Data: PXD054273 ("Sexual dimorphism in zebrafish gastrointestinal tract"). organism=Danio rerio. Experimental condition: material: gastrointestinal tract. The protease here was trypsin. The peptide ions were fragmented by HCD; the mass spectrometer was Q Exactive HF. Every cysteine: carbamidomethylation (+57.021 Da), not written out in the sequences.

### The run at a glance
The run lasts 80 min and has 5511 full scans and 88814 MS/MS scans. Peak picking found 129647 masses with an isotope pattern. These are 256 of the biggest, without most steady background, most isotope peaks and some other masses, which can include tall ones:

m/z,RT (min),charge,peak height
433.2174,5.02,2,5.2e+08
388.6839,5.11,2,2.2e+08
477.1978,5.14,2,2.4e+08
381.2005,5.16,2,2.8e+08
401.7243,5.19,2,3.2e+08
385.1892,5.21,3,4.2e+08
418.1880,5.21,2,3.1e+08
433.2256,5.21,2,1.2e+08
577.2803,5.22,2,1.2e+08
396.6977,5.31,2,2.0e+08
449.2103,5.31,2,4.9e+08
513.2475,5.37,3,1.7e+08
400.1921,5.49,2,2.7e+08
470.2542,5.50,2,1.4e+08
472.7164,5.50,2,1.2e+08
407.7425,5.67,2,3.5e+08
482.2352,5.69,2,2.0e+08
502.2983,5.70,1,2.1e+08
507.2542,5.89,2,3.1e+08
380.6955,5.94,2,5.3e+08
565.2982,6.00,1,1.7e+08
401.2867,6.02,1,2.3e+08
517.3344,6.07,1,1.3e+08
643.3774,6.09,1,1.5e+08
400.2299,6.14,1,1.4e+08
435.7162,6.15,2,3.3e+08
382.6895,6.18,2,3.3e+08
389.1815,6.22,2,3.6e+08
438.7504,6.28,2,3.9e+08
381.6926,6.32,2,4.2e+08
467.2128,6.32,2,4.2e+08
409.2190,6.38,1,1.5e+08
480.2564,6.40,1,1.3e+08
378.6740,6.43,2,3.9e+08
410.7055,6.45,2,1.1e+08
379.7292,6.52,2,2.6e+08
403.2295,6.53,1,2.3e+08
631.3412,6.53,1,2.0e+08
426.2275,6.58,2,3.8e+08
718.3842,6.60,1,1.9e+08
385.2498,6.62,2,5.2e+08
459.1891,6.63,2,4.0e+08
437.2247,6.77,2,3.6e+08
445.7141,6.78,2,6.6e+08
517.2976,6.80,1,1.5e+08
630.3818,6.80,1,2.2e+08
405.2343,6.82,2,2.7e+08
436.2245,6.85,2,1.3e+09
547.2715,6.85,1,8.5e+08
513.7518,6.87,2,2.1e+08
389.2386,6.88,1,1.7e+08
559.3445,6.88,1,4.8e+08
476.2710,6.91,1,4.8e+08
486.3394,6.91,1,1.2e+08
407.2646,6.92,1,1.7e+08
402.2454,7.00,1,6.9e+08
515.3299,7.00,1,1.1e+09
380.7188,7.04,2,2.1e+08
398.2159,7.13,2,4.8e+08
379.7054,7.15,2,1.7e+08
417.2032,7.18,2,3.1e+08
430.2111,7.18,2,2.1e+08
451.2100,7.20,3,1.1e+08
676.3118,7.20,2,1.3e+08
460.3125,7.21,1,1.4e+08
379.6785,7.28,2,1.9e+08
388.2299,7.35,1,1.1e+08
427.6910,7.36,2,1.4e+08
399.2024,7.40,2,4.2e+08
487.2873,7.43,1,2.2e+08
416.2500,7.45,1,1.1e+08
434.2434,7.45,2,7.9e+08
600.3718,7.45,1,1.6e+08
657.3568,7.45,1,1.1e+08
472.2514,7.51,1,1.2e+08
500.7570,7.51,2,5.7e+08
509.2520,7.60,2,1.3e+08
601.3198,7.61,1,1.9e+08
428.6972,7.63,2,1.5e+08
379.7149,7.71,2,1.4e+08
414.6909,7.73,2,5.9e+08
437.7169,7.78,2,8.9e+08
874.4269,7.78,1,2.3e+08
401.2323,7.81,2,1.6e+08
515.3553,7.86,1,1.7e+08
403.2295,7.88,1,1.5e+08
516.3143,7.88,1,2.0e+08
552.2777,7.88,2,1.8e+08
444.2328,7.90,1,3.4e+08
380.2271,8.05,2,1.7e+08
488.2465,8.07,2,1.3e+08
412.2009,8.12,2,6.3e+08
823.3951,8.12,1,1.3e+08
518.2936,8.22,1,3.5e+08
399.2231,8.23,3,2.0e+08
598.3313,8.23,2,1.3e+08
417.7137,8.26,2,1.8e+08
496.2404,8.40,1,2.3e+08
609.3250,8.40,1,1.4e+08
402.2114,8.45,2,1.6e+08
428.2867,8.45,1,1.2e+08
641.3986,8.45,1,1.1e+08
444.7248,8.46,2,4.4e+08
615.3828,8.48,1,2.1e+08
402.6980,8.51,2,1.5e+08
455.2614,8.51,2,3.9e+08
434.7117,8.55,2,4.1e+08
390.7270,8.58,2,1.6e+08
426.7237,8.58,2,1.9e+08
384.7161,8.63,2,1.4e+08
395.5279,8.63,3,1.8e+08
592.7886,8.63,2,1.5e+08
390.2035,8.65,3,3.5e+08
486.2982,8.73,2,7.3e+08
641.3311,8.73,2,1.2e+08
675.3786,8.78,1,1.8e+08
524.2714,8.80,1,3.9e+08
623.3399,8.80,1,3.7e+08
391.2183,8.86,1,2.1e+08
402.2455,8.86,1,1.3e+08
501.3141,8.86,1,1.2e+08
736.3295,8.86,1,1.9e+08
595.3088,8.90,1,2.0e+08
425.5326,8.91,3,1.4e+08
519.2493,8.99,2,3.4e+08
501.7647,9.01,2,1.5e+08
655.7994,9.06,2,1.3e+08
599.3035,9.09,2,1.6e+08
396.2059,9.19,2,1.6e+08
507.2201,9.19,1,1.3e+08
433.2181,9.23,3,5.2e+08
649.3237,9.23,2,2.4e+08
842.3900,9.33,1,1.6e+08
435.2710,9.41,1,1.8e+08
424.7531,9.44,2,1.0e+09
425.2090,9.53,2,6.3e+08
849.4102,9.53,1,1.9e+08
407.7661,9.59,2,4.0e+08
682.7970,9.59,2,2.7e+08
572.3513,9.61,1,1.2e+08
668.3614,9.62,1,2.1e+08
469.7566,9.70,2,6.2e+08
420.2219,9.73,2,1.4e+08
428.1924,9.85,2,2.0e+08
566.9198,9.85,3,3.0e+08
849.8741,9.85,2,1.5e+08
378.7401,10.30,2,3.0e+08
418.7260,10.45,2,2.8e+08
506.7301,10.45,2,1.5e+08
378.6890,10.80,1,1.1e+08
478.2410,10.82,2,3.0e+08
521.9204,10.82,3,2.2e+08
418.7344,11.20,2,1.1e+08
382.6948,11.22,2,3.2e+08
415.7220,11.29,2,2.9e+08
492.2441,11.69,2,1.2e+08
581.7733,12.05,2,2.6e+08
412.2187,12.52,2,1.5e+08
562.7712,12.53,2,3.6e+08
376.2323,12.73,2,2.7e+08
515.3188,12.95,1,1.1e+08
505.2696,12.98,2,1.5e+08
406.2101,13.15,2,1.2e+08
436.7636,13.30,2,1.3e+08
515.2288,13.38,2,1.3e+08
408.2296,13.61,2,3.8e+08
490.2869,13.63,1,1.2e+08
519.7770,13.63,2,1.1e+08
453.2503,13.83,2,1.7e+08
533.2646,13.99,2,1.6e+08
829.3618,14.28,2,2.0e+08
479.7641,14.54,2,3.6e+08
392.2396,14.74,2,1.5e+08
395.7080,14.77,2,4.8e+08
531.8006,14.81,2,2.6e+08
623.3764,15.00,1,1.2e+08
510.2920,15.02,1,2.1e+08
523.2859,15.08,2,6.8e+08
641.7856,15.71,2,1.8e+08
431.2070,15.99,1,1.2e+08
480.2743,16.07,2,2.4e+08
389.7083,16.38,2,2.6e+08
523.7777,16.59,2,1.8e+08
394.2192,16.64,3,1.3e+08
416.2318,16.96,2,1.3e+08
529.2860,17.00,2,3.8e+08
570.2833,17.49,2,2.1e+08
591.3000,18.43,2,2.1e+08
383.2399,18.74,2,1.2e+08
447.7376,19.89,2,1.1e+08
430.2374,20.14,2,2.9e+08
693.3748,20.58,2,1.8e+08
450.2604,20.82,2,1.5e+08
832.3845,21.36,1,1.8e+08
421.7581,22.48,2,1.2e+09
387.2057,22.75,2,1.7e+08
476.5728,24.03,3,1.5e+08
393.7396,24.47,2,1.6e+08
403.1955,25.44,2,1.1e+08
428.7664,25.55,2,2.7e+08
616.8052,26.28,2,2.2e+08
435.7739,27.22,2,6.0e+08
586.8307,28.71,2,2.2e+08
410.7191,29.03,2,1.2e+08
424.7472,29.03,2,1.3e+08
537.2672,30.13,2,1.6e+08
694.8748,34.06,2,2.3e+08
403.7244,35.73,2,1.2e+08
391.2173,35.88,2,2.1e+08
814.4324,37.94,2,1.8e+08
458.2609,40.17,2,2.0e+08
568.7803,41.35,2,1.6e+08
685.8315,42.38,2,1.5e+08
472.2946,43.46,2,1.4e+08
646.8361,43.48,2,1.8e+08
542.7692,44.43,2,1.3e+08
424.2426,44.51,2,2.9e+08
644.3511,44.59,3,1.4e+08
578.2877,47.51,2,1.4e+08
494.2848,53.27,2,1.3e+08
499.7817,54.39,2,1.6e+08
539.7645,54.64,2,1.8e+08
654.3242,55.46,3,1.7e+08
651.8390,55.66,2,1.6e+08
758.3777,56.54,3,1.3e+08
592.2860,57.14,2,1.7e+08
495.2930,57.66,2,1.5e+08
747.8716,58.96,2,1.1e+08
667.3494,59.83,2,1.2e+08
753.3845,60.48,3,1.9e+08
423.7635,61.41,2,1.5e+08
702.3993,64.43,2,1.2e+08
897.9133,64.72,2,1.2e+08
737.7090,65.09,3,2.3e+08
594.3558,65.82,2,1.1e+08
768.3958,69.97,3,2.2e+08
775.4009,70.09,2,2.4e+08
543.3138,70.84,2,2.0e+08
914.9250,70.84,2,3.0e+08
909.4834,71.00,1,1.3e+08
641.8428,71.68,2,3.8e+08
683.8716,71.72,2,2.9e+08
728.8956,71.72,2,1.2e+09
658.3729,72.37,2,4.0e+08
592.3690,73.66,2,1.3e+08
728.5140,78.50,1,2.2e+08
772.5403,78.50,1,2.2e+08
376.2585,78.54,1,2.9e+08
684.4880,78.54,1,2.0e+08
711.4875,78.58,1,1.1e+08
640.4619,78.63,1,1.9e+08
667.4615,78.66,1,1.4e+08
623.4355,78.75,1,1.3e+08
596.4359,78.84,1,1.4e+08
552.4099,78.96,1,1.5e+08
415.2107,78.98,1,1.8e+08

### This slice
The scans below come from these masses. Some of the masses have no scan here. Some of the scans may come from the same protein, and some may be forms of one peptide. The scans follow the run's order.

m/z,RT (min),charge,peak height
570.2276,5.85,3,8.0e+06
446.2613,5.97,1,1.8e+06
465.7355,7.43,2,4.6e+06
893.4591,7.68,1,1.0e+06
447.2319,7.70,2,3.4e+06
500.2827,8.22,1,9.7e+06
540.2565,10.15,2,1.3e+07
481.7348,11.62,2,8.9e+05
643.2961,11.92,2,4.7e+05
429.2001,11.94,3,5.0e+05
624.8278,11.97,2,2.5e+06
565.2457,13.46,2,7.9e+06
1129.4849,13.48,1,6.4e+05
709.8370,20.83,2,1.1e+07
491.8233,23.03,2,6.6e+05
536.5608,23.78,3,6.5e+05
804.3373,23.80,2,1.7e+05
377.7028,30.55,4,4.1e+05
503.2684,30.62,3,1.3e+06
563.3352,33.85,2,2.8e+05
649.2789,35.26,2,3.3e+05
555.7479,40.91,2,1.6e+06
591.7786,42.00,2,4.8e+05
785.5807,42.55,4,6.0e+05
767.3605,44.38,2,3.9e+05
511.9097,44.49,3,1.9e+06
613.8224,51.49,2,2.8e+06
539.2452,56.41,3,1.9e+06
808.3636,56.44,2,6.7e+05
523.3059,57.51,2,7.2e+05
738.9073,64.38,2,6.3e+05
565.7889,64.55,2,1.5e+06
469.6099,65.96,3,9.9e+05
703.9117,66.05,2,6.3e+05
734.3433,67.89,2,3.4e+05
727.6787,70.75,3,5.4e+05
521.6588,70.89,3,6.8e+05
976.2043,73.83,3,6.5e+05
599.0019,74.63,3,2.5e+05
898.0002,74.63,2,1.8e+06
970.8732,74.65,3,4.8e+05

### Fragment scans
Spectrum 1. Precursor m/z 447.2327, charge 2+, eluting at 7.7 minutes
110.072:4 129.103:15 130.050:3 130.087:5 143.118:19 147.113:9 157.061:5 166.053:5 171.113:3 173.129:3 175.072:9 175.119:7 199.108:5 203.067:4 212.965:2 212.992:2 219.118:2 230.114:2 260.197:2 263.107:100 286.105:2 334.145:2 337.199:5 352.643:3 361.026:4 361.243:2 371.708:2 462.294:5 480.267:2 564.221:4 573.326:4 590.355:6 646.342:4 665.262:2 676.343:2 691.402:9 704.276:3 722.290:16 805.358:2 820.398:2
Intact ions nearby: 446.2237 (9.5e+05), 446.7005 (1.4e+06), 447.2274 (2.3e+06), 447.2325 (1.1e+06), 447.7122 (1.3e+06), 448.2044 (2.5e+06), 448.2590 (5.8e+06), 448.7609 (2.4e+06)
Fragment assignments:
m/z 147.113: y1
m/z 260.197: y2
m/z 361.243: y3
m/z 462.294: y4
m/z 590.355: y5
m/z 691.402: y6
m/z 203.067: b2
m/z 129.103: y1-18
m/z 130.087: y1-17
m/z 573.326: y5-17
m/z 337.199: y6-18^2+
m/z 286.105: b3-18
m/z 175.072: a2
Interpretation: DSTQTTIK (prob. 0.99)
Source protein: Heterogeneous nuclear ribonucleoprotein K (hnrnpk, F1QWB4)

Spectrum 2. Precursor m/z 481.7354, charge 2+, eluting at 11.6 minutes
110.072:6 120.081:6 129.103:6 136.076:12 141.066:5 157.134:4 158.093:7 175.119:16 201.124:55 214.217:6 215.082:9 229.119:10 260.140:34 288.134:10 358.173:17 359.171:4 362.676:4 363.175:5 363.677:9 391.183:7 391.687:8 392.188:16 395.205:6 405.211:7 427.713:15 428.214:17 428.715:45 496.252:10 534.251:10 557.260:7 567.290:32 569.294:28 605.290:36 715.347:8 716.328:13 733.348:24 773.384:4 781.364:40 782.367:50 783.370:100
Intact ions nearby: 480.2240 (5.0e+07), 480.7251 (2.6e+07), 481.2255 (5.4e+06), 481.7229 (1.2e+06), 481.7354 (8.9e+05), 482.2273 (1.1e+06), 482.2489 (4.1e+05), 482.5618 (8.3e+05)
Fragment assignments:
m/z 175.119: y1
m/z 405.211: y3
m/z 534.251: y4
m/z 605.290: y5
m/z 733.348: y6
m/z 229.119: b2
m/z 428.214: b4
m/z 557.260: b5
m/z 158.093: y1-17
m/z 716.328: y6-17
m/z 358.173: y6-18^2+
m/z 201.124: a2
Interpretation: DLQAETER selected as M+1 (prob. 0.99)
Source protein: Phospholipase B1, membrane-associated isoform X1 (plb1, A0AC58HRP9)

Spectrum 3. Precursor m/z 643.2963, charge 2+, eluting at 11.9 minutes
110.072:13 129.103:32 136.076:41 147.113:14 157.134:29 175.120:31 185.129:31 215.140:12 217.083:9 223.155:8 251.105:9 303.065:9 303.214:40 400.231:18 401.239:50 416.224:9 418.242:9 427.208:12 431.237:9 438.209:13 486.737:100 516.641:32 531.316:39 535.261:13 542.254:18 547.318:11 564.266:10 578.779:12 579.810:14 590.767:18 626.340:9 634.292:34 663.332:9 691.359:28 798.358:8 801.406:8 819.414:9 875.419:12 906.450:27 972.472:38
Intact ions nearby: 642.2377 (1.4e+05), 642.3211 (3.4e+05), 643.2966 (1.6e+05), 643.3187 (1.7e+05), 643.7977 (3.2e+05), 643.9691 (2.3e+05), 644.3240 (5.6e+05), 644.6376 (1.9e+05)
Fragment assignments:
m/z 175.120: y1
m/z 303.214: y2
m/z 418.242: y3
m/z 691.359: y5
m/z 819.414: y6
m/z 906.450: y7
m/z 535.261: y8^2+
m/z 578.779: y9^2+
m/z 217.083: b2
m/z 400.231: y3-18
m/z 801.406: y6-18
m/z 634.292: parent-18^2+
m/z 136.076: imm(Y)
Interpretation: ESYSQCIDKR (prob. 0.99)
Source protein: Acid sphingomyelinase-like phosphodiesterase (smpdl3a, A0A8M2BHJ3)
Another precursor seems to contribute: ALEPPDVHHDR, charge 2, m/z 643.32; its peaks: b2 185.129, y3 427.208, y4 564.266, y5 663.332, y7 875.419, y8 972.472

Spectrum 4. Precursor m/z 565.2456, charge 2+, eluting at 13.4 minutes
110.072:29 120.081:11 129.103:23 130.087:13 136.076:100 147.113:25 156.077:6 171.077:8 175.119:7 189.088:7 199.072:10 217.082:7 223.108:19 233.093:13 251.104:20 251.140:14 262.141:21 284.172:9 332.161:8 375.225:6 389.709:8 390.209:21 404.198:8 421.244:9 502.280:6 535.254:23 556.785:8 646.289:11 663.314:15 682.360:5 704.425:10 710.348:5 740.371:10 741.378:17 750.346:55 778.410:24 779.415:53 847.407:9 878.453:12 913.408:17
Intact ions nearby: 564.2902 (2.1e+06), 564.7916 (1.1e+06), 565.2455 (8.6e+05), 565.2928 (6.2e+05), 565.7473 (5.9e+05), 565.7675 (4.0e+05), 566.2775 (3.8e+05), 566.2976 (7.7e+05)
Compared with scan 3, this peptide measures about 156.10 Da lighter. Shared peaks include that scan's b2. Shifted by that mass: that scan's y2 to 147.113 (y1 here), y3 to 262.141 (y2 here), y5 to 535.254 (y4 here), y6 to 663.314 (y5 here), y7 to 750.346 (y6 here).
Fragment assignments:
m/z 147.113: y1
m/z 262.141: y2
m/z 375.225: y3
m/z 535.254: y4
m/z 663.314: y5
m/z 332.161: y5^2+
m/z 750.346: y6
m/z 913.408: y7
m/z 217.082: b2
m/z 129.103: y1-18
m/z 130.087: y1-17
m/z 646.289: y5-17
m/z 199.072: b2-18
m/z 189.088: a2
m/z 223.108: internal SY-28
m/z 233.093: internal SY-18
m/z 251.104: internal SY
m/z 136.076: imm(Y)
Interpretation: ESYSQCIDK (prob. 0.99)
Source protein: Acid sphingomyelinase-like phosphodiesterase (smpdl3a, A0A8M2BHJ3)

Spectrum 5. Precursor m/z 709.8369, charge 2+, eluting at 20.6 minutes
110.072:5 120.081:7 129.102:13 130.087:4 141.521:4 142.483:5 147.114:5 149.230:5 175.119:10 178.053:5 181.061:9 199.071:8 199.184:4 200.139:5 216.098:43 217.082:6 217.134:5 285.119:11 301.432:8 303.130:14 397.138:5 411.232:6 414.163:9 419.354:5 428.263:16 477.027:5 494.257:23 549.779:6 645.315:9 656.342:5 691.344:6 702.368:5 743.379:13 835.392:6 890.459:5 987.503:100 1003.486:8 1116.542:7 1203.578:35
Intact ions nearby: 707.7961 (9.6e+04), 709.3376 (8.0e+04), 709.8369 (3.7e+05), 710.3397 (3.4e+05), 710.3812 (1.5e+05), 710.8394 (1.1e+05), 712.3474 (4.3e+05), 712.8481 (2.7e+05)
Fragment assignments:
m/z 175.119: y1
m/z 428.263: y4
m/z 743.379: y7
m/z 987.503: y9
m/z 494.257: y9^2+
m/z 1116.542: y10
m/z 1203.578: y11
m/z 216.098: b2
m/z 303.130: b3
m/z 411.232: y4-17
m/z 199.071: b2-17
m/z 285.119: b3-18
m/z 414.163: b4-18
m/z 217.082: internal SE
m/z 120.081: imm(F)
Interpretation: SQSEPFSNNPGVR (prob. 0.99)
Source protein: a variant or close relative of Acid sphingomyelinase-like phosphodiesterase (smpdl3a, A0A8M2BHJ3)

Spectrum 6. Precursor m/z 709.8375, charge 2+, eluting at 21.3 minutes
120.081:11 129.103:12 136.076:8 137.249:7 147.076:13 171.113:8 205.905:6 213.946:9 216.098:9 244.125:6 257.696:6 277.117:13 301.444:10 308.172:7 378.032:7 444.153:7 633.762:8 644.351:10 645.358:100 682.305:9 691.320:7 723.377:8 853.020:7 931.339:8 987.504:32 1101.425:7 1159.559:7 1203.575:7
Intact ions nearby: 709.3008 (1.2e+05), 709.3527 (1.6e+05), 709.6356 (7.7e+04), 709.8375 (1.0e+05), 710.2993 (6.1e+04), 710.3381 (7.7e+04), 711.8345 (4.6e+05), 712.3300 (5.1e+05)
The same precursor as scan 5. The peaks in common include that scan's b2, y9 and y11.
Fragment assignments:
m/z 987.504: y9
m/z 1203.575: y11
m/z 216.098: b2
m/z 120.081: imm(F)
Interpretation: SQSEPFSNNPGVR (prob. 0.60)
Source protein: a variant or close relative of Acid sphingomyelinase-like phosphodiesterase (smpdl3a, A0A8M2BHJ3), if the peptide is right

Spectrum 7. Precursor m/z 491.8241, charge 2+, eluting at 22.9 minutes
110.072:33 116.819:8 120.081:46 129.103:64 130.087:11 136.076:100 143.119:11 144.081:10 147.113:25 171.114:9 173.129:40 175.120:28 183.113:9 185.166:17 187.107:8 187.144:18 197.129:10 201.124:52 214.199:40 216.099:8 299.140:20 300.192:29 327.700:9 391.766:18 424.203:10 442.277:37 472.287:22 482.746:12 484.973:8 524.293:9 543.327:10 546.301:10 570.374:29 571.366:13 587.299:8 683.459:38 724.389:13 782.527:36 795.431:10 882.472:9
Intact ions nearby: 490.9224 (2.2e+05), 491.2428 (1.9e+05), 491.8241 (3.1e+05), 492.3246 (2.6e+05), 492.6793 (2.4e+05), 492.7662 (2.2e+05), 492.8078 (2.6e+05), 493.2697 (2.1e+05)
Fragment assignments:
m/z 175.120: y1
m/z 442.277: y4
m/z 570.374: y5
m/z 683.459: y6
m/z 782.527: y7
m/z 391.766: y7^2+
m/z 201.124: b2
m/z 300.192: b3
m/z 183.113: b2-18
m/z 173.129: a2
Interpretation: SLVIKPGLR (prob. 0.99)
Source protein: Acid sphingomyelinase-like phosphodiesterase (smpdl3a, A0A8M2BHJ3)

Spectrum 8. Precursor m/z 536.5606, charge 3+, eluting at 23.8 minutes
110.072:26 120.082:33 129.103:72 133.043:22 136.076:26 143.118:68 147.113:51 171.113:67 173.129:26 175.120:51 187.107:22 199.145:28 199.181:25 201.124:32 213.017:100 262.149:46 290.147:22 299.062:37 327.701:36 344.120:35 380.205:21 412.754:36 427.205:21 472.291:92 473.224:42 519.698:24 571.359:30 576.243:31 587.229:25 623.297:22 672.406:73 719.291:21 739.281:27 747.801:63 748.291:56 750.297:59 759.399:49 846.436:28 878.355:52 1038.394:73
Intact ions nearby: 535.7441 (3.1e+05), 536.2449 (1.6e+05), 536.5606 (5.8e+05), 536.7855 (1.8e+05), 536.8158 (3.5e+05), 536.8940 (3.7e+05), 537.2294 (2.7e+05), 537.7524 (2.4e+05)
Fragment assignments:
m/z 175.120: y1
m/z 290.147: y2
m/z 427.205: y3
m/z 587.229: y4
m/z 750.297: y5
m/z 878.355: y6
m/z 1038.394: y7
m/z 519.698: y7^2+
m/z 576.243: y8^2+
m/z 719.291: y11^2+
m/z 747.801: y12^2+
m/z 171.113: b2
m/z 739.281: y12-17^2+
m/z 143.118: a2
m/z 344.120: internal GGND
m/z 110.072: imm(H)
m/z 133.043: imm(C(cam))
m/z 136.076: imm(Y)
Interpretation: IGGNDLCQYCHDR (prob. 0.99)
Source protein: Phospholipase B1, membrane-associated isoform X1 (plb1, A0AC58HRP9)

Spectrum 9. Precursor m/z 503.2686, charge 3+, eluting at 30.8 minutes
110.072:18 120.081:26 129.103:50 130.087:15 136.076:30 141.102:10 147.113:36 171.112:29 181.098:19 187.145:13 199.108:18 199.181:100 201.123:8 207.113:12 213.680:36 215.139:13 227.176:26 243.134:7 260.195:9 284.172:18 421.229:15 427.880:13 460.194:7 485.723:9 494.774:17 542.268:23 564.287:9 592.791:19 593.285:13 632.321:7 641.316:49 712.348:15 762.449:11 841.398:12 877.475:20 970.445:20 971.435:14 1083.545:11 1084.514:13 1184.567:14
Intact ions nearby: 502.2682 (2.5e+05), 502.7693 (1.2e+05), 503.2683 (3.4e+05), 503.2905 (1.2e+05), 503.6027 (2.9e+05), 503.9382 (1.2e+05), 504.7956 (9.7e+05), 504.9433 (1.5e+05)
Fragment assignments:
m/z 147.113: y1
m/z 284.172: y2
m/z 421.229: y3
m/z 712.348: y5
m/z 841.398: y6
m/z 970.445: y7
m/z 485.723: y7^2+
m/z 542.268: y8^2+
m/z 1184.567: y9
m/z 592.791: y9^2+
m/z 641.316: y10^2+
m/z 427.880: y10^3+
m/z 227.176: b2
m/z 129.103: y1-18
m/z 130.087: y1-17
m/z 632.321: y10-18^2+
m/z 199.181: a2
m/z 171.112: internal PT-28
m/z 181.098: internal PT-18
m/z 187.145: internal TL-28
m/z 199.108: internal PT
m/z 215.139: internal TL
m/z 243.134: internal LE
m/z 110.072: imm(H)
m/z 136.076: imm(Y)
Interpretation: IIPTLEEYQHHK (prob. 0.99)
Source protein: Heterogeneous nuclear ribonucleoprotein K (hnrnpk, F1QWB4)

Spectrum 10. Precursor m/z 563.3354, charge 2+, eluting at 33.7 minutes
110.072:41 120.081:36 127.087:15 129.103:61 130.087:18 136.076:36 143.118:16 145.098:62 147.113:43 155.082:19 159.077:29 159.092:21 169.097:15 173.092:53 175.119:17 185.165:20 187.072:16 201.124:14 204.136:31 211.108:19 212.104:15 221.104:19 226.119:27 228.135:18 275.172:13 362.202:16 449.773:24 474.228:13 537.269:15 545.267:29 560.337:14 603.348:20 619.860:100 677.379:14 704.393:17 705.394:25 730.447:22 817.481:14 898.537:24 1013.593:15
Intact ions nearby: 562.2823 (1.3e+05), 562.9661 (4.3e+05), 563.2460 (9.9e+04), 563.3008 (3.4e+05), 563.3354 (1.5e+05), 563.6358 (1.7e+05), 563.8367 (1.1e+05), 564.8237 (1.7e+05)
Fragment assignments:
m/z 147.113: y1
m/z 275.172: y2
m/z 560.337: y5
m/z 730.447: y7
m/z 898.537: y9
m/z 449.773: y9^2+
m/z 228.135: b2
m/z 129.103: y1-18
m/z 130.087: y1-17
m/z 211.108: b2-17
Interpretation: LNPAAVATLQK (prob. 0.99)
Source protein: Acid sphingomyelinase-like phosphodiesterase (smpdl3a, A0A8M2BHJ3)

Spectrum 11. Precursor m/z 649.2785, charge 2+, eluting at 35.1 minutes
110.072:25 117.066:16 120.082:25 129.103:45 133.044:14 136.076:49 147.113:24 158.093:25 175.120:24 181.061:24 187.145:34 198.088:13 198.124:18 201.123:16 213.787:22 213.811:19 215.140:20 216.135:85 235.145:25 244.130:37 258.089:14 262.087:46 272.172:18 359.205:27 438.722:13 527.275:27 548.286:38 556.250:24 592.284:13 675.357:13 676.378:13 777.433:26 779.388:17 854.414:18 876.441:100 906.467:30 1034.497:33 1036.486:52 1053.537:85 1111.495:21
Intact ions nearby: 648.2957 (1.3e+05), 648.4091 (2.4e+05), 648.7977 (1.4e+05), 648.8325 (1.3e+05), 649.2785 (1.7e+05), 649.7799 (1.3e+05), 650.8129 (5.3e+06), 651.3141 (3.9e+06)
Fragment assignments:
m/z 175.120: y1
m/z 272.172: y2
m/z 359.205: y3
m/z 779.388: y6
m/z 876.441: y7
m/z 438.722: y7^2+
m/z 262.087: b2
m/z 158.093: y1-17
m/z 198.088: b2-64
m/z 120.082: imm(F)
m/z 133.044: imm(C(cam))
Interpretation: NM[+15.9949]CPCFLSPR (prob. 0.99)
Source protein: Phospholipase B1, membrane-associated isoform X1 (plb1, A0AC58HRP9)

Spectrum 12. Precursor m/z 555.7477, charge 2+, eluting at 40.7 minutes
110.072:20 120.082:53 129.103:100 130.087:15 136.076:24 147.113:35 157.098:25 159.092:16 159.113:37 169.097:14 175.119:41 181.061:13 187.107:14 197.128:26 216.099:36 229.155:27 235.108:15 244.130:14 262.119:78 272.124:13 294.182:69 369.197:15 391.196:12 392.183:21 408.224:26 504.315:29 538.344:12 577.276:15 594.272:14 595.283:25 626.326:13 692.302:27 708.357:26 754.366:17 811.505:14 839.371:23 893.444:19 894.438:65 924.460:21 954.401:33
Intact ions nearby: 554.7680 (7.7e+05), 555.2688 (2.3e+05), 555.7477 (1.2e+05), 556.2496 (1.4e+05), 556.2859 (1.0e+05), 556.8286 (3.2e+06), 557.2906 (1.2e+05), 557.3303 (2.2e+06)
Fragment assignments:
m/z 175.119: y1
m/z 577.276: y4
m/z 692.302: y5
m/z 839.371: y6
m/z 954.401: y7
m/z 157.098: b2
m/z 272.124: b3
m/z 129.103: a2
m/z 244.130: a3
m/z 120.082: imm(F)
Interpretation: GVDFDCELR (prob. 0.99)
Source protein: Heterogeneous nuclear ribonucleoprotein K (hnrnpk, F1QWB4)

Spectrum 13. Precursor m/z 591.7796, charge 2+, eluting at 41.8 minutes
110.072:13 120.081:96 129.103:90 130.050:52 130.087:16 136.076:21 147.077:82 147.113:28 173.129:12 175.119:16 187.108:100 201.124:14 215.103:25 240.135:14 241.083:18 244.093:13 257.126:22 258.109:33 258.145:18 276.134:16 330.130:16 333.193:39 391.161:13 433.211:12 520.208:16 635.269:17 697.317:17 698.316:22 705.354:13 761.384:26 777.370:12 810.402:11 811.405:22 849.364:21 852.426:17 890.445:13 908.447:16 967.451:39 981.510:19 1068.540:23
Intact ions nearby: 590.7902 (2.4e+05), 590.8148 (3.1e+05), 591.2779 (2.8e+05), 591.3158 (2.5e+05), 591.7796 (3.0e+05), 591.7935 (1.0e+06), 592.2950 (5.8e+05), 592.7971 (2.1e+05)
Fragment assignments:
m/z 147.113: y1
m/z 333.193: y2
m/z 705.354: y5
m/z 852.426: y6
m/z 967.451: y7
m/z 215.103: b2
m/z 330.130: b3
m/z 849.364: b7
m/z 129.103: y1-18
m/z 130.087: y1-17
m/z 187.108: a2
m/z 120.081: imm(F)
Interpretation: DVDFEKDWK selected as M+1 (prob. 0.99)
Source protein: Phospholipase B1, membrane-associated isoform X1 (plb1, A0AC58HRP9)

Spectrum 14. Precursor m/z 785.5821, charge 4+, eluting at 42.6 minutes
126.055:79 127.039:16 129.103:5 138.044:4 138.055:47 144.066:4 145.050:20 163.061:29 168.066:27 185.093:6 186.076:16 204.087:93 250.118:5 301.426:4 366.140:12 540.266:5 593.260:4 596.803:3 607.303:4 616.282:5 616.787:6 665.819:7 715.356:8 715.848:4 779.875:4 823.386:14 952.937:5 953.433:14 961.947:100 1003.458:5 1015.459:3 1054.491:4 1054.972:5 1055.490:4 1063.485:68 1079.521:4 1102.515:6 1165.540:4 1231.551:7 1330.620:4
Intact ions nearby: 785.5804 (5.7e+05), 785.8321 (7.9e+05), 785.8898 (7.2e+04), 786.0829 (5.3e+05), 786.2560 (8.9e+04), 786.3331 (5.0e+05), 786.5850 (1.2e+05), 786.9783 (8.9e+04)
Fragment assignments:
m/z 607.303: y5
m/z 1102.515: y9
m/z 1231.551: y10
m/z 616.282: y10^2+
m/z 1330.620: y11
m/z 665.819: y11^2+
m/z 715.356: y12^2+
m/z 779.875: y13^2+
m/z 823.386: y14^2+
m/z 593.260: b5
m/z 250.118: a2
m/z 138.055: HexNAc fragment
m/z 144.066: HexNAc fragment
m/z 168.066: HexNAc-2H2O
m/z 186.076: HexNAc-H2O
m/z 204.087: HexNAc
m/z 366.140: HexHexNAc
m/z 961.947: Y0^2+
m/z 1063.485: Y1^2+
m/z 616.787: y10^2+ 13C
Interpretation: N[+1216.4229]YSEVVEGQFYGHTHR (prob. 0.90)
Source protein: Acid sphingomyelinase-like phosphodiesterase (smpdl3a, A0A8M2BHJ3)

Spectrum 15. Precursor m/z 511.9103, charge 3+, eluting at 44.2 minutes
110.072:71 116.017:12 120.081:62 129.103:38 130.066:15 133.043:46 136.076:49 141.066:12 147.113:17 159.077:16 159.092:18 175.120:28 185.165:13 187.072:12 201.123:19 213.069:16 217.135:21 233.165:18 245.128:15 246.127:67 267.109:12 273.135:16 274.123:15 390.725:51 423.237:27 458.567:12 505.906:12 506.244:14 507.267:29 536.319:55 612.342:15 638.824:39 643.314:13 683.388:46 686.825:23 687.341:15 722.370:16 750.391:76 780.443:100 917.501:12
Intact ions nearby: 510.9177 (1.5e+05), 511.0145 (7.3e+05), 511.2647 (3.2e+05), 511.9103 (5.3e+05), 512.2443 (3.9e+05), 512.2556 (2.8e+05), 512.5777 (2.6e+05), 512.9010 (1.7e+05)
Fragment assignments:
m/z 175.120: y1
m/z 423.237: y3
m/z 536.319: y4
m/z 683.388: y5
m/z 780.443: y6
m/z 390.725: y6^2+
m/z 917.501: y7
m/z 638.824: y10^2+
m/z 458.567: y11^3+
m/z 133.043: a1
m/z 505.906: parent-18^3+
m/z 217.135: internal PF-28
m/z 245.128: internal PF
m/z 267.109: internal EH
m/z 110.072: imm(H)
m/z 120.081: imm(F)
m/z 506.244: parent-18^3+ 13C
Interpretation: CPTEEHPFIFTR (prob. 0.99)
Source protein: Phospholipase B1, membrane-associated isoform X1 (plb1, A0AC58HRP9)

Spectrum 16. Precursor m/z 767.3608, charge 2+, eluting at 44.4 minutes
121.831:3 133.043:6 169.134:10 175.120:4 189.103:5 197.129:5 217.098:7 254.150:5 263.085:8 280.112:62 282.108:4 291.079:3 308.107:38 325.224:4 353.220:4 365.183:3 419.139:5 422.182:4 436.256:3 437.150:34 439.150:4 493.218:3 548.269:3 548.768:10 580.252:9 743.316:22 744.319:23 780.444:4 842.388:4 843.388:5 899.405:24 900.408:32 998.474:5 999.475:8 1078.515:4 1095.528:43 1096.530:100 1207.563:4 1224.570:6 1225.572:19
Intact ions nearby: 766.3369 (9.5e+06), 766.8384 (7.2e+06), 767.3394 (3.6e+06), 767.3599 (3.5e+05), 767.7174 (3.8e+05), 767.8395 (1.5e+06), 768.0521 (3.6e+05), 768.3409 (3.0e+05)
Fragment assignments:
m/z 175.120: y1
m/z 780.444: y6
m/z 133.043: a1
Interpretation: CPTEEHPFIFTR (prob. 0.60)
Source protein: Phospholipase B1, membrane-associated isoform X1 (plb1, A0AC58HRP9), if the peptide is right
Another precursor seems to contribute: CFEPVGVYSASCR, charge 2, m/z 766.34; its peaks: b2 308.107, y3 422.182, b3 437.150, y4 493.218, y5 580.252, y6 743.316, y7 842.388, y8 899.405, y9 998.474, y10 1095.528, y11 1224.570

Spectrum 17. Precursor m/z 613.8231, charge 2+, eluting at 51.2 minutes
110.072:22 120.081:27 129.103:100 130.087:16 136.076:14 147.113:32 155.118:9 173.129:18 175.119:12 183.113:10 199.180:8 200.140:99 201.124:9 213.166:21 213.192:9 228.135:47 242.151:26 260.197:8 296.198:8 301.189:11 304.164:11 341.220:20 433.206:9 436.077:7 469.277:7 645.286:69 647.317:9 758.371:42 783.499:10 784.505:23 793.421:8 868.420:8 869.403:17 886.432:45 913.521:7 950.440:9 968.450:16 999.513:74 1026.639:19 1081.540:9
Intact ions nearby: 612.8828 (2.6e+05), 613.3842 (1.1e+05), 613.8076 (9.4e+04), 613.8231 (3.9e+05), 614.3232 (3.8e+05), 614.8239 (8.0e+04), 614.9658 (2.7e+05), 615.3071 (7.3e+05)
Fragment assignments:
m/z 175.119: y1
m/z 304.164: y2
m/z 433.206: y3
m/z 645.286: y5
m/z 758.371: y6
m/z 886.432: y7
m/z 999.513: y8
m/z 228.135: b2
m/z 341.220: b3
m/z 469.277: b4
m/z 868.420: y7-18
m/z 869.403: y7-17
m/z 200.140: a2
m/z 242.151: internal LQ
Interpretation: NILQLPDEER (prob. 0.99)
Source protein: Phospholipase B1, membrane-associated isoform X1 (plb1, A0AC58HRP9)

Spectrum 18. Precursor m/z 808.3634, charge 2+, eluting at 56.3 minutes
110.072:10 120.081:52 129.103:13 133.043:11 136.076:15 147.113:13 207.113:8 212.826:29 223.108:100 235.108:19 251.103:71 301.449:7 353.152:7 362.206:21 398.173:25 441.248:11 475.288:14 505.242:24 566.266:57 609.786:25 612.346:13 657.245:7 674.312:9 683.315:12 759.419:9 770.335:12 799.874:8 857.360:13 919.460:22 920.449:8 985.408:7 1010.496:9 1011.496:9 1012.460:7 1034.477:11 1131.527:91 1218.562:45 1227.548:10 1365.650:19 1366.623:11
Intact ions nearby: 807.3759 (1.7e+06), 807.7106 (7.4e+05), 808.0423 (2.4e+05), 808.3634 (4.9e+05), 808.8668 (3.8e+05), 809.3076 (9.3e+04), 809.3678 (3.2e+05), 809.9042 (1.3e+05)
Fragment assignments:
m/z 147.113: y1
m/z 362.206: y3
m/z 475.288: y4
m/z 612.346: y5
m/z 759.419: y6
m/z 919.460: y7
m/z 1034.477: y8
m/z 1131.527: y9
m/z 566.266: y9^2+
m/z 1218.562: y10
m/z 609.786: y10^2+
m/z 683.315: y11^2+
m/z 251.103: b2
m/z 398.173: b3
m/z 129.103: y1-18
m/z 674.312: y11-18^2+
m/z 223.108: a2
m/z 207.113: internal FS-28
m/z 235.108: internal FS
m/z 657.245: internal PDCFH
m/z 770.335: internal PDCFHL
m/z 110.072: imm(H)
m/z 120.081: imm(F)
m/z 133.043: imm(C(cam))
m/z 136.076: imm(Y)
Interpretation: SYFSPDCFHLSQK (prob. 0.99)
Source protein: Phospholipase B1, membrane-associated isoform X1 (plb1, A0AC58HRP9)

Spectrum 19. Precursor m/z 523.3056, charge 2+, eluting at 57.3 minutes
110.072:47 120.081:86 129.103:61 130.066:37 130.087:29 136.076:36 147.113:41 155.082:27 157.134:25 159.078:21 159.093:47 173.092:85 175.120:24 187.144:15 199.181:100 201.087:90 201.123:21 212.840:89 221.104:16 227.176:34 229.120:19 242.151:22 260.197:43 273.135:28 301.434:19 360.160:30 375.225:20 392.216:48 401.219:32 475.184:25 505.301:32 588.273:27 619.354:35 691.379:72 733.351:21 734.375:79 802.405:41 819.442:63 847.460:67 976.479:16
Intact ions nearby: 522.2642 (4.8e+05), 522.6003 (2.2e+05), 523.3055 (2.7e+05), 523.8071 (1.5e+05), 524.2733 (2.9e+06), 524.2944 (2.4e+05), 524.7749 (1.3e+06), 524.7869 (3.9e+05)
Fragment assignments:
m/z 147.113: y1
m/z 392.216: y4
m/z 505.301: y5
m/z 691.379: y6
m/z 819.442: y7
m/z 227.176: b2
m/z 129.103: y1-18
m/z 130.087: y1-17
m/z 802.405: y7-17
m/z 401.219: y7-18^2+
m/z 199.181: a2
m/z 159.093: imm(W)
Interpretation: LLQWITSGK (prob. 0.95)
Source protein: exodeoxyribonuclease III (plex9.1, E7FAN2)

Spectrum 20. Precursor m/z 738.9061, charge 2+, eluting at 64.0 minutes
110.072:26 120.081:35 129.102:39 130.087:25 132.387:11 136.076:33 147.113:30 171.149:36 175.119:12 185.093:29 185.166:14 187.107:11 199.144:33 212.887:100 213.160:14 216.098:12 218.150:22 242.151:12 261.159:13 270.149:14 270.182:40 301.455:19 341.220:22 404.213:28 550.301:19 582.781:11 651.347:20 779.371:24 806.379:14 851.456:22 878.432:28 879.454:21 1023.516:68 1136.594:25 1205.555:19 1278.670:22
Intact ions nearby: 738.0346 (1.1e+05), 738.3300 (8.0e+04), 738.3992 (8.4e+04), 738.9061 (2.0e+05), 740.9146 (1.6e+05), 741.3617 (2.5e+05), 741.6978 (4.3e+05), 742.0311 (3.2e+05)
Fragment assignments:
m/z 147.113: y1
m/z 218.150: y2
m/z 550.301: y6
m/z 651.347: y7
m/z 851.456: y9
m/z 1023.516: y11
m/z 1136.594: y12
m/z 1278.670: y14
m/z 199.144: b2
m/z 270.182: b3
m/z 341.220: b4
m/z 129.102: y1-18
m/z 130.087: y1-17
m/z 171.149: a2
m/z 242.151: internal VAA
m/z 120.081: imm(F)
Interpretation: VVAALGDSLTAGFGAK (prob. 0.99)
Source protein: Phospholipase B1, membrane-associated isoform X1 (plb1, A0AC58HRP9)

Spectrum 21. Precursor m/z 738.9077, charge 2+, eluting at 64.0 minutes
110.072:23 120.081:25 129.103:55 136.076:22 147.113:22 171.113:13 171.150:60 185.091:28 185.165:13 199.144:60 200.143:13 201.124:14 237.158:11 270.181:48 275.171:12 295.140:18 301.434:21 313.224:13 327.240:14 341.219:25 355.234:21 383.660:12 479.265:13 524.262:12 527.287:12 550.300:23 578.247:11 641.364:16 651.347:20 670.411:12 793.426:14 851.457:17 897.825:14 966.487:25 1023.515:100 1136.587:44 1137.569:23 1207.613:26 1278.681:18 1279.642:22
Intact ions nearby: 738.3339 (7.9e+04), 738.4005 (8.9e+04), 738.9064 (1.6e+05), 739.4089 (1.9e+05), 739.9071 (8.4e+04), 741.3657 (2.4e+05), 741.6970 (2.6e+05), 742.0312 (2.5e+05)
Same precursor as scan 20 and at about the same time. The peaks in common include that scan's b4, y1, y6, y7, y9, y11, y12 and y14.
Fragment assignments:
m/z 147.113: y1
m/z 275.171: y3
m/z 479.265: y5
m/z 550.300: y6
m/z 651.347: y7
m/z 851.457: y9
m/z 966.487: y10
m/z 1023.515: y11
m/z 1136.587: y12
m/z 1207.613: y13
m/z 1278.681: y14
m/z 199.144: b2
m/z 270.181: b3
m/z 341.219: b4
m/z 129.103: y1-18
m/z 201.124: y2-17
m/z 171.150: a2
m/z 313.224: a4
m/z 171.113: internal VA
m/z 355.234: internal VAAL
m/z 120.081: imm(F)
Interpretation: VVAALGDSLTAGFGAK (prob. 0.99)
Source protein: Phospholipase B1, membrane-associated isoform X1 (plb1, A0AC58HRP9)

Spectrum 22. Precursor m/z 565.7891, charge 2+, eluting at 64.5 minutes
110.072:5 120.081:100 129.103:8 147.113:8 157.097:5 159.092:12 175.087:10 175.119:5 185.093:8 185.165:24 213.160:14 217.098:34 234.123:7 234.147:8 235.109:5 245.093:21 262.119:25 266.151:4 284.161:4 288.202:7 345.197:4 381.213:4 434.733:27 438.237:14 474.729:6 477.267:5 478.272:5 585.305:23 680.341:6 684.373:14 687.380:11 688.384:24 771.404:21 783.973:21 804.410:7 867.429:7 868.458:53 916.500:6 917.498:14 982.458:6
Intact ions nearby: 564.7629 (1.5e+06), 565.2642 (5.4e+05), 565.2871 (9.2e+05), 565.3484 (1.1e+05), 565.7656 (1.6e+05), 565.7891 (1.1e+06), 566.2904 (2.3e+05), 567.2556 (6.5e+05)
Fragment assignments:
m/z 147.113: y1
m/z 234.147: y2
m/z 381.213: y3
m/z 438.237: y4
m/z 585.305: y5
m/z 684.373: y6
m/z 771.404: y7
m/z 868.458: y8
m/z 434.733: y8^2+
m/z 262.119: b2
m/z 129.103: y1-18
m/z 245.093: b2-17
m/z 234.123: a2
m/z 157.097: internal PS-28
m/z 185.093: internal PS
m/z 217.098: internal FS-18
m/z 235.109: internal FS
m/z 266.151: internal PSV-18
m/z 284.161: internal PSV
m/z 120.081: imm(F)
Interpretation: FNPSVFGFSK selected as M+1 (prob. 0.99)
Source protein: Phospholipase B1, membrane-associated isoform X1 (plb1, A0AC58HRP9)

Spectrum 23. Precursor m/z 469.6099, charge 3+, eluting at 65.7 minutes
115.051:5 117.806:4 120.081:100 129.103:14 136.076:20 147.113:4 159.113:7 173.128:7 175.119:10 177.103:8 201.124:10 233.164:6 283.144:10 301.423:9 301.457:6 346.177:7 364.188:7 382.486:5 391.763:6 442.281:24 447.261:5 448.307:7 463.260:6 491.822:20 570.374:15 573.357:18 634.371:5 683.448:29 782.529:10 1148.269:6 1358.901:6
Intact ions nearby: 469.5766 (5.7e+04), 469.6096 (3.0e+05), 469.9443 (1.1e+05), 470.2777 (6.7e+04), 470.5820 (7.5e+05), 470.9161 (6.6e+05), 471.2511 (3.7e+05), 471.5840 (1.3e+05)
Relative to scan 7, this peptide measures about 424.17 Da heavier. Shared peaks include scan 7's y1, y4, y5, y6, y7 and y7^2+.
Fragment assignments:
m/z 175.119: y1
m/z 442.281: y4
m/z 570.374: y5
m/z 683.448: y6
m/z 782.529: y7
m/z 391.763: y7^2+
m/z 448.307: y8^2+
m/z 491.822: y9^2+
m/z 573.357: y10^2+
m/z 115.051: b2
m/z 173.128: internal SL-28
m/z 201.124: internal SL
m/z 346.177: internal YSL-18
m/z 364.188: internal YSL
m/z 120.081: imm(F)
m/z 136.076: imm(Y)
Interpretation: GGFYSLVIKPGLR (prob. 0.99)
Source protein: Acid sphingomyelinase-like phosphodiesterase (smpdl3a, A0A8M2BHJ3)

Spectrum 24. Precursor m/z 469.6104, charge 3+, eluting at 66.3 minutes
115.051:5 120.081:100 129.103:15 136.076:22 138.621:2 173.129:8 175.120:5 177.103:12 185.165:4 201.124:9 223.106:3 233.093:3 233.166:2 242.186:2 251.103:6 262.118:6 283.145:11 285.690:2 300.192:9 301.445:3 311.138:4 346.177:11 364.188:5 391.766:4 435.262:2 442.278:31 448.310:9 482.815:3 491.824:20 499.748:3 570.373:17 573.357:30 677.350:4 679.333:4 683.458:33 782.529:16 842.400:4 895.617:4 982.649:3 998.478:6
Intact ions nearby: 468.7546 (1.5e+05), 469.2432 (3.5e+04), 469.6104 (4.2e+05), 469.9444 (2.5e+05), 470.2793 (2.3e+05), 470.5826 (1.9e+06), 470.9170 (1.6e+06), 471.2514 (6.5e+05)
The same precursor as scan 23. Recurring here: that scan's y4, y5, y6, y7, y7^2+, y8^2+, y9^2+ and y10^2+.
Fragment assignments:
m/z 175.120: y1
m/z 442.278: y4
m/z 570.373: y5
m/z 285.690: y5^2+
m/z 683.458: y6
m/z 782.529: y7
m/z 391.766: y7^2+
m/z 895.617: y8
m/z 448.310: y8^2+
m/z 982.649: y9
m/z 491.824: y9^2+
m/z 573.357: y10^2+
m/z 115.051: b2
m/z 262.118: b3
m/z 482.815: y9-18^2+
m/z 173.129: internal SL-28
m/z 201.124: internal SL
m/z 233.093: internal YS-18
m/z 242.186: internal IK
m/z 251.103: internal YS
m/z 283.145: internal FY-28
m/z 300.192: internal SLV
m/z 311.138: internal FY
m/z 346.177: internal YSL-18
m/z 364.188: internal YSL
m/z 120.081: imm(F)
m/z 136.076: imm(Y)
Interpretation: GGFYSLVIKPGLR (prob. 0.99)
Source protein: Acid sphingomyelinase-like phosphodiesterase (smpdl3a, A0A8M2BHJ3)

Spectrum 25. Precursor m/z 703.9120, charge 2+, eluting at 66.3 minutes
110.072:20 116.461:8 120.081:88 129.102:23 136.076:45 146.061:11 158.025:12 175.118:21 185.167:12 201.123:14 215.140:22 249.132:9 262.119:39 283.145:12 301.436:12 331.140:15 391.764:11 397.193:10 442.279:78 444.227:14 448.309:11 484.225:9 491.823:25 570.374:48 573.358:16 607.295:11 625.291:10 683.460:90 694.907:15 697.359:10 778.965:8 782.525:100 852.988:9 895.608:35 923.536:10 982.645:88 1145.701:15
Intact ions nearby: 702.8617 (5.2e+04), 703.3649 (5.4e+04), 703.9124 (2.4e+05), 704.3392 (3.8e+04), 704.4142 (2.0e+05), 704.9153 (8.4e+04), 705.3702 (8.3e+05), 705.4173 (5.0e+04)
Same neutral mass as scan 24, in a different charge state and at about the same time. The peaks in common include that scan's y6, y7, y7^2+, y8, y8^2+, y9, y9^2+ and y10^2+.
Fragment assignments:
m/z 175.118: y1
m/z 442.279: y4
m/z 570.374: y5
m/z 683.460: y6
m/z 782.525: y7
m/z 391.764: y7^2+
m/z 895.608: y8
m/z 448.309: y8^2+
m/z 982.645: y9
m/z 491.823: y9^2+
m/z 1145.701: y10
m/z 573.358: y10^2+
m/z 262.119: b3
m/z 625.291: b6
m/z 607.295: b6-18
m/z 694.907: parent-18^2+
m/z 201.123: internal SL
m/z 120.081: imm(F)
m/z 136.076: imm(Y)
Interpretation: GGFYSLVIKPGLR (prob. 0.99)
Source protein: Acid sphingomyelinase-like phosphodiesterase (smpdl3a, A0A8M2BHJ3)

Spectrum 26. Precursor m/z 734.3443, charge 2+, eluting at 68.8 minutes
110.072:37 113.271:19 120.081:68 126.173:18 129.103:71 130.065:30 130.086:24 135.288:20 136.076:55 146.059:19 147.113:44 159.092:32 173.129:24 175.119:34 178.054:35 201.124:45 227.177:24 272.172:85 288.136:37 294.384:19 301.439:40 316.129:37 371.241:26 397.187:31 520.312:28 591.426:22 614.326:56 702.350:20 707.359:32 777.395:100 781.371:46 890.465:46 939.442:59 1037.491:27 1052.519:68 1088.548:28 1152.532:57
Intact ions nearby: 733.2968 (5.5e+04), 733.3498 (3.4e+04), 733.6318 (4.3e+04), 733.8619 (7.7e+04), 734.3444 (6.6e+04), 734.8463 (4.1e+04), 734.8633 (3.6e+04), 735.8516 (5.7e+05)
Fragment assignments:
m/z 175.119: y1
m/z 272.172: y2
m/z 371.241: y3
m/z 614.326: y5
m/z 777.395: y6
m/z 890.465: y7
m/z 1037.491: y8
m/z 1152.532: y9
m/z 136.076: imm(Y)
Interpretation: DSLDM[+15.9949]LYNEVPR (prob. 0.99)
Source protein: Phospholipase B1, membrane-associated isoform X1 (plb1, A0AC58HRP9)

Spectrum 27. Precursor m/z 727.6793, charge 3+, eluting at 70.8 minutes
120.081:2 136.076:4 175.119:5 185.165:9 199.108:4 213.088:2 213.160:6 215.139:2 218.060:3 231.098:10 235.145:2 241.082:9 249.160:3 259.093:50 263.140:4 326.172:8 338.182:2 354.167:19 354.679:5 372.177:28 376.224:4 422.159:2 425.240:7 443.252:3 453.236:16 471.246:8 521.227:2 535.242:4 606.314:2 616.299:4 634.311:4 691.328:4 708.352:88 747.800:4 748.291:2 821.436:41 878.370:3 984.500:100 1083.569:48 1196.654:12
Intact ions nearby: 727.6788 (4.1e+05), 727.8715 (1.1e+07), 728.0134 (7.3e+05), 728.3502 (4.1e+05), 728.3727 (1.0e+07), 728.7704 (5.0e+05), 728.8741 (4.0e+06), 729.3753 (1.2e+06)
Relative to scan 8, the neutral mass is about 573.36 Da heavier. The peaks in common include scan 8's y1, y6 and y12^2+.
Fragment assignments:
m/z 175.119: y1
m/z 878.370: y6
m/z 747.800: y12^2+
m/z 213.160: b2
m/z 185.165: a2
m/z 120.081: imm(F)
m/z 136.076: imm(Y)
Interpretation: LVTLFIGGNDLCQYCHDR (prob. 0.60)
Source protein: Phospholipase B1, membrane-associated isoform X1 (plb1, A0AC58HRP9), if the peptide is right
Another precursor seems to contribute: EEIVYLPCIYR, charge 2, m/z 727.87; its peaks: b2 259.093, y2 338.182, b3 372.177, b4 471.246, b5 634.311, y5 708.352, y6 821.436, y7 984.500, y8 1083.569, y9 1196.654

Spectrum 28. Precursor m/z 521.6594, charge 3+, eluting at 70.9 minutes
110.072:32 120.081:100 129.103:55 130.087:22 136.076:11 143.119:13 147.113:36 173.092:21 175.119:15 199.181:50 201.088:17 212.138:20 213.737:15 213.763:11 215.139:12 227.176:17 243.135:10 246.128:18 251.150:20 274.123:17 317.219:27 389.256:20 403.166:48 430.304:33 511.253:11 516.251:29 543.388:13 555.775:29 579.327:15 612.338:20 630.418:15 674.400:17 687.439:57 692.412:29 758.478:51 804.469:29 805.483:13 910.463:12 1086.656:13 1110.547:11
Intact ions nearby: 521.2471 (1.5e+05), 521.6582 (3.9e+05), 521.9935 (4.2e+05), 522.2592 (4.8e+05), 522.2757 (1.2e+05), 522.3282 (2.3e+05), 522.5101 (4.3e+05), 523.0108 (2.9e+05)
Fragment assignments:
m/z 147.113: y1
m/z 317.219: y3
m/z 430.304: y4
m/z 543.388: y5
m/z 630.418: y6
m/z 687.439: y7
m/z 758.478: y8
m/z 1086.656: y11
m/z 227.176: b2
m/z 692.412: b6
m/z 129.103: y1-18
m/z 130.087: y1-17
m/z 674.400: b6-18
m/z 199.181: a2
m/z 251.150: internal IH
m/z 110.072: imm(H)
Interpretation: LLIHQSLAGSIIGLK (prob. 0.99)
Source protein: Heterogeneous nuclear ribonucleoprotein K (hnrnpk, F1QWB4)
Another precursor seems to contribute: CLELFAELAEDKDNYKK, charge 4, m/z 522.26; its peaks: b2 274.123, b3 403.166, b4 516.251, y7 910.463, y9 1110.547

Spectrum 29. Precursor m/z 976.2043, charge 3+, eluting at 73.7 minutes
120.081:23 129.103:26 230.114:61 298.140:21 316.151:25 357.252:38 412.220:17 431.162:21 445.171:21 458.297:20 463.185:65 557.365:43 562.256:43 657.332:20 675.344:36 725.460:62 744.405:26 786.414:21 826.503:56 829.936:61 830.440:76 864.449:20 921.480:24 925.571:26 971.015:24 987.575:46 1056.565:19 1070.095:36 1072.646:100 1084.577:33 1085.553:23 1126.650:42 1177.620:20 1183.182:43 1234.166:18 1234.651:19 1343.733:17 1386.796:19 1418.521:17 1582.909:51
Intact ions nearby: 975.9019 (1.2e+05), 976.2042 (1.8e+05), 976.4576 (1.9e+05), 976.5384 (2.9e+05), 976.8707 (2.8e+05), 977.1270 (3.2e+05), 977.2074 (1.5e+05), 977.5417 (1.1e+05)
Fragment assignments:
m/z 357.252: y3
m/z 458.297: y4
m/z 557.365: y5
m/z 725.460: y7
m/z 826.503: y8
m/z 925.571: y9
m/z 1072.646: y10
m/z 1386.796: y13
m/z 1582.909: y15
m/z 1070.095: y20^2+
m/z 1126.650: y21^2+
m/z 1183.182: y22^2+
m/z 316.151: b3
m/z 463.185: b4
m/z 562.256: b5
m/z 675.344: b6
m/z 129.103: y1-18
m/z 298.140: b3-18
m/z 445.171: b4-18
m/z 657.332: b6-18
m/z 120.081: imm(F)
Interpretation: DSIM[+15.9949]VLLDQQGKPVNSIFVTPAVTPIK (prob. 0.99)
Source protein: Acid sphingomyelinase-like phosphodiesterase (smpdl3a, A0A8M2BHJ3)

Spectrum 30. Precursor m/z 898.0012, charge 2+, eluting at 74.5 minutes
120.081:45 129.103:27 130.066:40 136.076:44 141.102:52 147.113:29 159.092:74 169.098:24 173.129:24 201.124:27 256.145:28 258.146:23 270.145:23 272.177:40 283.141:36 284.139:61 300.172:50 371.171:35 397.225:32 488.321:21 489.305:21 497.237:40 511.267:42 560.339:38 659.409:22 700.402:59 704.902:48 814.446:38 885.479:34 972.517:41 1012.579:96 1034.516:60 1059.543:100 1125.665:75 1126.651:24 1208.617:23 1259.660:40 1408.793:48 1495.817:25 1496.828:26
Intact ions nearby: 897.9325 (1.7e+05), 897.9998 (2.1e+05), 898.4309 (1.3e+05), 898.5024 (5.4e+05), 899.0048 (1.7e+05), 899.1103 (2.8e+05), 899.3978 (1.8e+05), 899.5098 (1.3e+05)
Fragment assignments:
m/z 147.113: y1
m/z 489.305: y4
m/z 560.339: y5
m/z 659.409: y6
m/z 1012.579: y10
m/z 1125.665: y11
m/z 1408.793: y13
m/z 704.902: y13^2+
m/z 1495.817: y14
m/z 300.172: b2
m/z 129.103: y1-18
m/z 258.146: y2-17
m/z 272.177: a2
m/z 283.141: internal NPA
m/z 371.171: internal WSP
m/z 397.225: internal PWL
m/z 511.267: internal PWLN
m/z 159.092: imm(W)
m/z 1496.828: y14 13C
Interpretation: LWSPWLNPAAVATLQK (prob. 0.99)
Source protein: Acid sphingomyelinase-like phosphodiesterase (smpdl3a, A0A8M2BHJ3)

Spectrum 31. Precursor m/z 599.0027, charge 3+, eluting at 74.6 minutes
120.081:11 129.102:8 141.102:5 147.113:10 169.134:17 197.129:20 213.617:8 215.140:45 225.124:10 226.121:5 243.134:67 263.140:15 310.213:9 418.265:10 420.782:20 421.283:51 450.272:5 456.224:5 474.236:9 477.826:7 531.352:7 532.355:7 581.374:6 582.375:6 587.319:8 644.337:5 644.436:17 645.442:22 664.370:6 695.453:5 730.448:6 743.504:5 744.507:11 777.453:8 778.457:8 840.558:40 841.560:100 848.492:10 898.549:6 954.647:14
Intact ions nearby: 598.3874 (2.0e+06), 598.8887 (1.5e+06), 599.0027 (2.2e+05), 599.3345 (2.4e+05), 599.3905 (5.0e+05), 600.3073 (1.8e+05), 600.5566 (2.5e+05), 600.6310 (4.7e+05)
Against scan 10, the neutral mass is about 669.33 Da heavier. Shared peaks include that scan's y1, y7 and y9.
Fragment assignments:
m/z 147.113: y1
m/z 730.448: y7
m/z 898.549: y9
m/z 129.102: y1-18
Interpretation: LWSPWLNPAAVATLQK (prob. 0.60)
Source protein: Acid sphingomyelinase-like phosphodiesterase (smpdl3a, A0A8M2BHJ3), if the peptide is right
Another precursor seems to contribute: ELLPVLISAIK, charge 2, m/z 598.39; its peaks: b2 243.134, y4 418.265, y5 531.352, y6 644.436, y7 743.504, y8 840.558

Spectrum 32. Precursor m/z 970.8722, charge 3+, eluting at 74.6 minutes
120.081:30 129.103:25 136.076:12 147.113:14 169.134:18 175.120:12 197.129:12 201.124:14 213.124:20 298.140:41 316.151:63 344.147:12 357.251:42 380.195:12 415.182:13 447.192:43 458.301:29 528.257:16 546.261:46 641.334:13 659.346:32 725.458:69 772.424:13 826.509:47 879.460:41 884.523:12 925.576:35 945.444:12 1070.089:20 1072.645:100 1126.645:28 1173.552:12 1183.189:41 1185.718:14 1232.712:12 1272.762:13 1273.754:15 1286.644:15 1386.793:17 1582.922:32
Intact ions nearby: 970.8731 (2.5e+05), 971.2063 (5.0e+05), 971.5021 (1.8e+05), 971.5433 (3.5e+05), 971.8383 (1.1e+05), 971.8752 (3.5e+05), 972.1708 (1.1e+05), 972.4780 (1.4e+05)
Against scan 29, the neutral mass is about 16.00 Da lighter. Shared peaks include scan 29's y8, y9, y10, y13, y15, y20^2+, y21^2+ and y22^2+. Shifted by that mass: scan 29's b4 to 447.192, b5 to 546.261, b6 to 659.346.
Fragment assignments:
m/z 147.113: y1
m/z 357.251: y3
m/z 458.301: y4
m/z 725.458: y7
m/z 826.509: y8
m/z 925.576: y9
m/z 1072.645: y10
m/z 1185.718: y11
m/z 1272.762: y12
m/z 1386.793: y13
m/z 1582.922: y15
m/z 884.523: y17^2+
m/z 1070.089: y20^2+
m/z 1126.645: y21^2+
m/z 1183.189: y22^2+
m/z 1232.712: y23^2+
m/z 316.151: b3
m/z 447.192: b4
m/z 546.261: b5
m/z 659.346: b6
m/z 772.424: b7
m/z 129.103: y1-18
m/z 298.140: b3-18
m/z 528.257: b5-18
m/z 641.334: b6-18
m/z 169.134: internal PV-28
m/z 197.129: internal PV
m/z 201.124: internal SI
m/z 120.081: imm(F)
Interpretation: DSIMVLLDQQGKPVNSIFVTPAVTPIK (prob. 0.99)
Source protein: Acid sphingomyelinase-like phosphodiesterase (smpdl3a, A0A8M2BHJ3)
Another precursor seems to contribute: DIDALQLEVLFEEDHR, charge 2, m/z 971.48; its peaks: y1 175.120, b3 344.147, b4 415.182, y7 945.444, y9 1173.552, y10 1286.644

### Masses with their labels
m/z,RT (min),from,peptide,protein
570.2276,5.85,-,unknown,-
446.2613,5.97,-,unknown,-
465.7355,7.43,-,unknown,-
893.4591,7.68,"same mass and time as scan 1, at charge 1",DSTQTTIK,hnrnpk
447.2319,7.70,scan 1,DSTQTTIK,hnrnpk
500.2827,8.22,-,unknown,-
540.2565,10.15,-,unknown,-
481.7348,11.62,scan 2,DLQAETER selected as M+1,plb1
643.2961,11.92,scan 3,ESYSQCIDKR,smpdl3a
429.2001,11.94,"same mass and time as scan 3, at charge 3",ESYSQCIDKR,smpdl3a
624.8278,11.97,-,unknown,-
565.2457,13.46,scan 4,ESYSQCIDK,smpdl3a
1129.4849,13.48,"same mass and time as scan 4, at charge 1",ESYSQCIDK,smpdl3a
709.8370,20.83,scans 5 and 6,SQSEPFSNNPGVR,a variant or close relative of smpdl3a
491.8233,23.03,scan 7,SLVIKPGLR,smpdl3a
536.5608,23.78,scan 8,IGGNDLCQYCHDR,plb1
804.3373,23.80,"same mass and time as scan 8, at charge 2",IGGNDLCQYCHDR,plb1
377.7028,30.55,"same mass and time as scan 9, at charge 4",IIPTLEEYQHHK,hnrnpk
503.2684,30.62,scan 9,IIPTLEEYQHHK,hnrnpk
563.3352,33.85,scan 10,LNPAAVATLQK,smpdl3a
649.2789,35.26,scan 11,NM[+15.9949]CPCFLSPR,plb1
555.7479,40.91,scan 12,GVDFDCELR,hnrnpk
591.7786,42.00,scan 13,DVDFEKDWK selected as M+1,plb1
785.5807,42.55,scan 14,N[+1216.4229]YSEVVEGQFYGHTHR,smpdl3a
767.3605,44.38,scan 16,CPTEEHPFIFTR (uncertain),"plb1, if the peptide is right"
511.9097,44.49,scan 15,CPTEEHPFIFTR,plb1
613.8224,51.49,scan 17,NILQLPDEER,plb1
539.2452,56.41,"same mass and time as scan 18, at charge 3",SYFSPDCFHLSQK,plb1
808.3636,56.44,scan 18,SYFSPDCFHLSQK,plb1
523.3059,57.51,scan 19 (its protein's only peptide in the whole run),LLQWITSGK,plex9.1 (rests on one peptide)
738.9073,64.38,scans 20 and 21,VVAALGDSLTAGFGAK,plb1
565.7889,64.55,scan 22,FNPSVFGFSK selected as M+1,plb1
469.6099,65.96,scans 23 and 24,GGFYSLVIKPGLR,smpdl3a
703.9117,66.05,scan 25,GGFYSLVIKPGLR,smpdl3a
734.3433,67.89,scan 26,DSLDM[+15.9949]LYNEVPR,plb1
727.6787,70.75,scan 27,LVTLFIGGNDLCQYCHDR (uncertain),"plb1, if the peptide is right"
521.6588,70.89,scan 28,LLIHQSLAGSIIGLK,hnrnpk
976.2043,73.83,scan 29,DSIM[+15.9949]VLLDQQGKPVNSIFVTPAVTPIK,smpdl3a
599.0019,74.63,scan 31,LWSPWLNPAAVATLQK (uncertain),"smpdl3a, if the peptide is right"
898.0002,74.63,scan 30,LWSPWLNPAAVATLQK,smpdl3a
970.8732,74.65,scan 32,DSIMVLLDQQGKPVNSIFVTPAVTPIK,smpdl3a

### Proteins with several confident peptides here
- Scans 1, 9, 12 and 28: 4 peptides of Heterogeneous nuclear ribonucleoprotein K (hnrnpk, F1QWB4). These scans cover residues 104-139 and 148-155 of its 429 residues.
- Scans 2, 8, 11, 13, 15, 17, 18, 20, 21, 22 and 26: 10 peptides of Phospholipase B1, membrane-associated isoform X1 (plb1, A0AC58HRP9). These scans cover residues 593-605, 699-714, 717-726, 751-760, 797-805, 811-823, 837-848, 878-887, 902-909 and 993-1004 of its 1080 residues. Scans 16 and 27 may belong here too.
- Scans 3, 4, 5, 7, 10, 14, 23, 24, 25, 29, 30 and 32: 9 peptides of Acid sphingomyelinase-like phosphodiesterase (smpdl3a, A0A8M2BHJ3) or of its close relatives. Scans 6 and 31 may belong here too.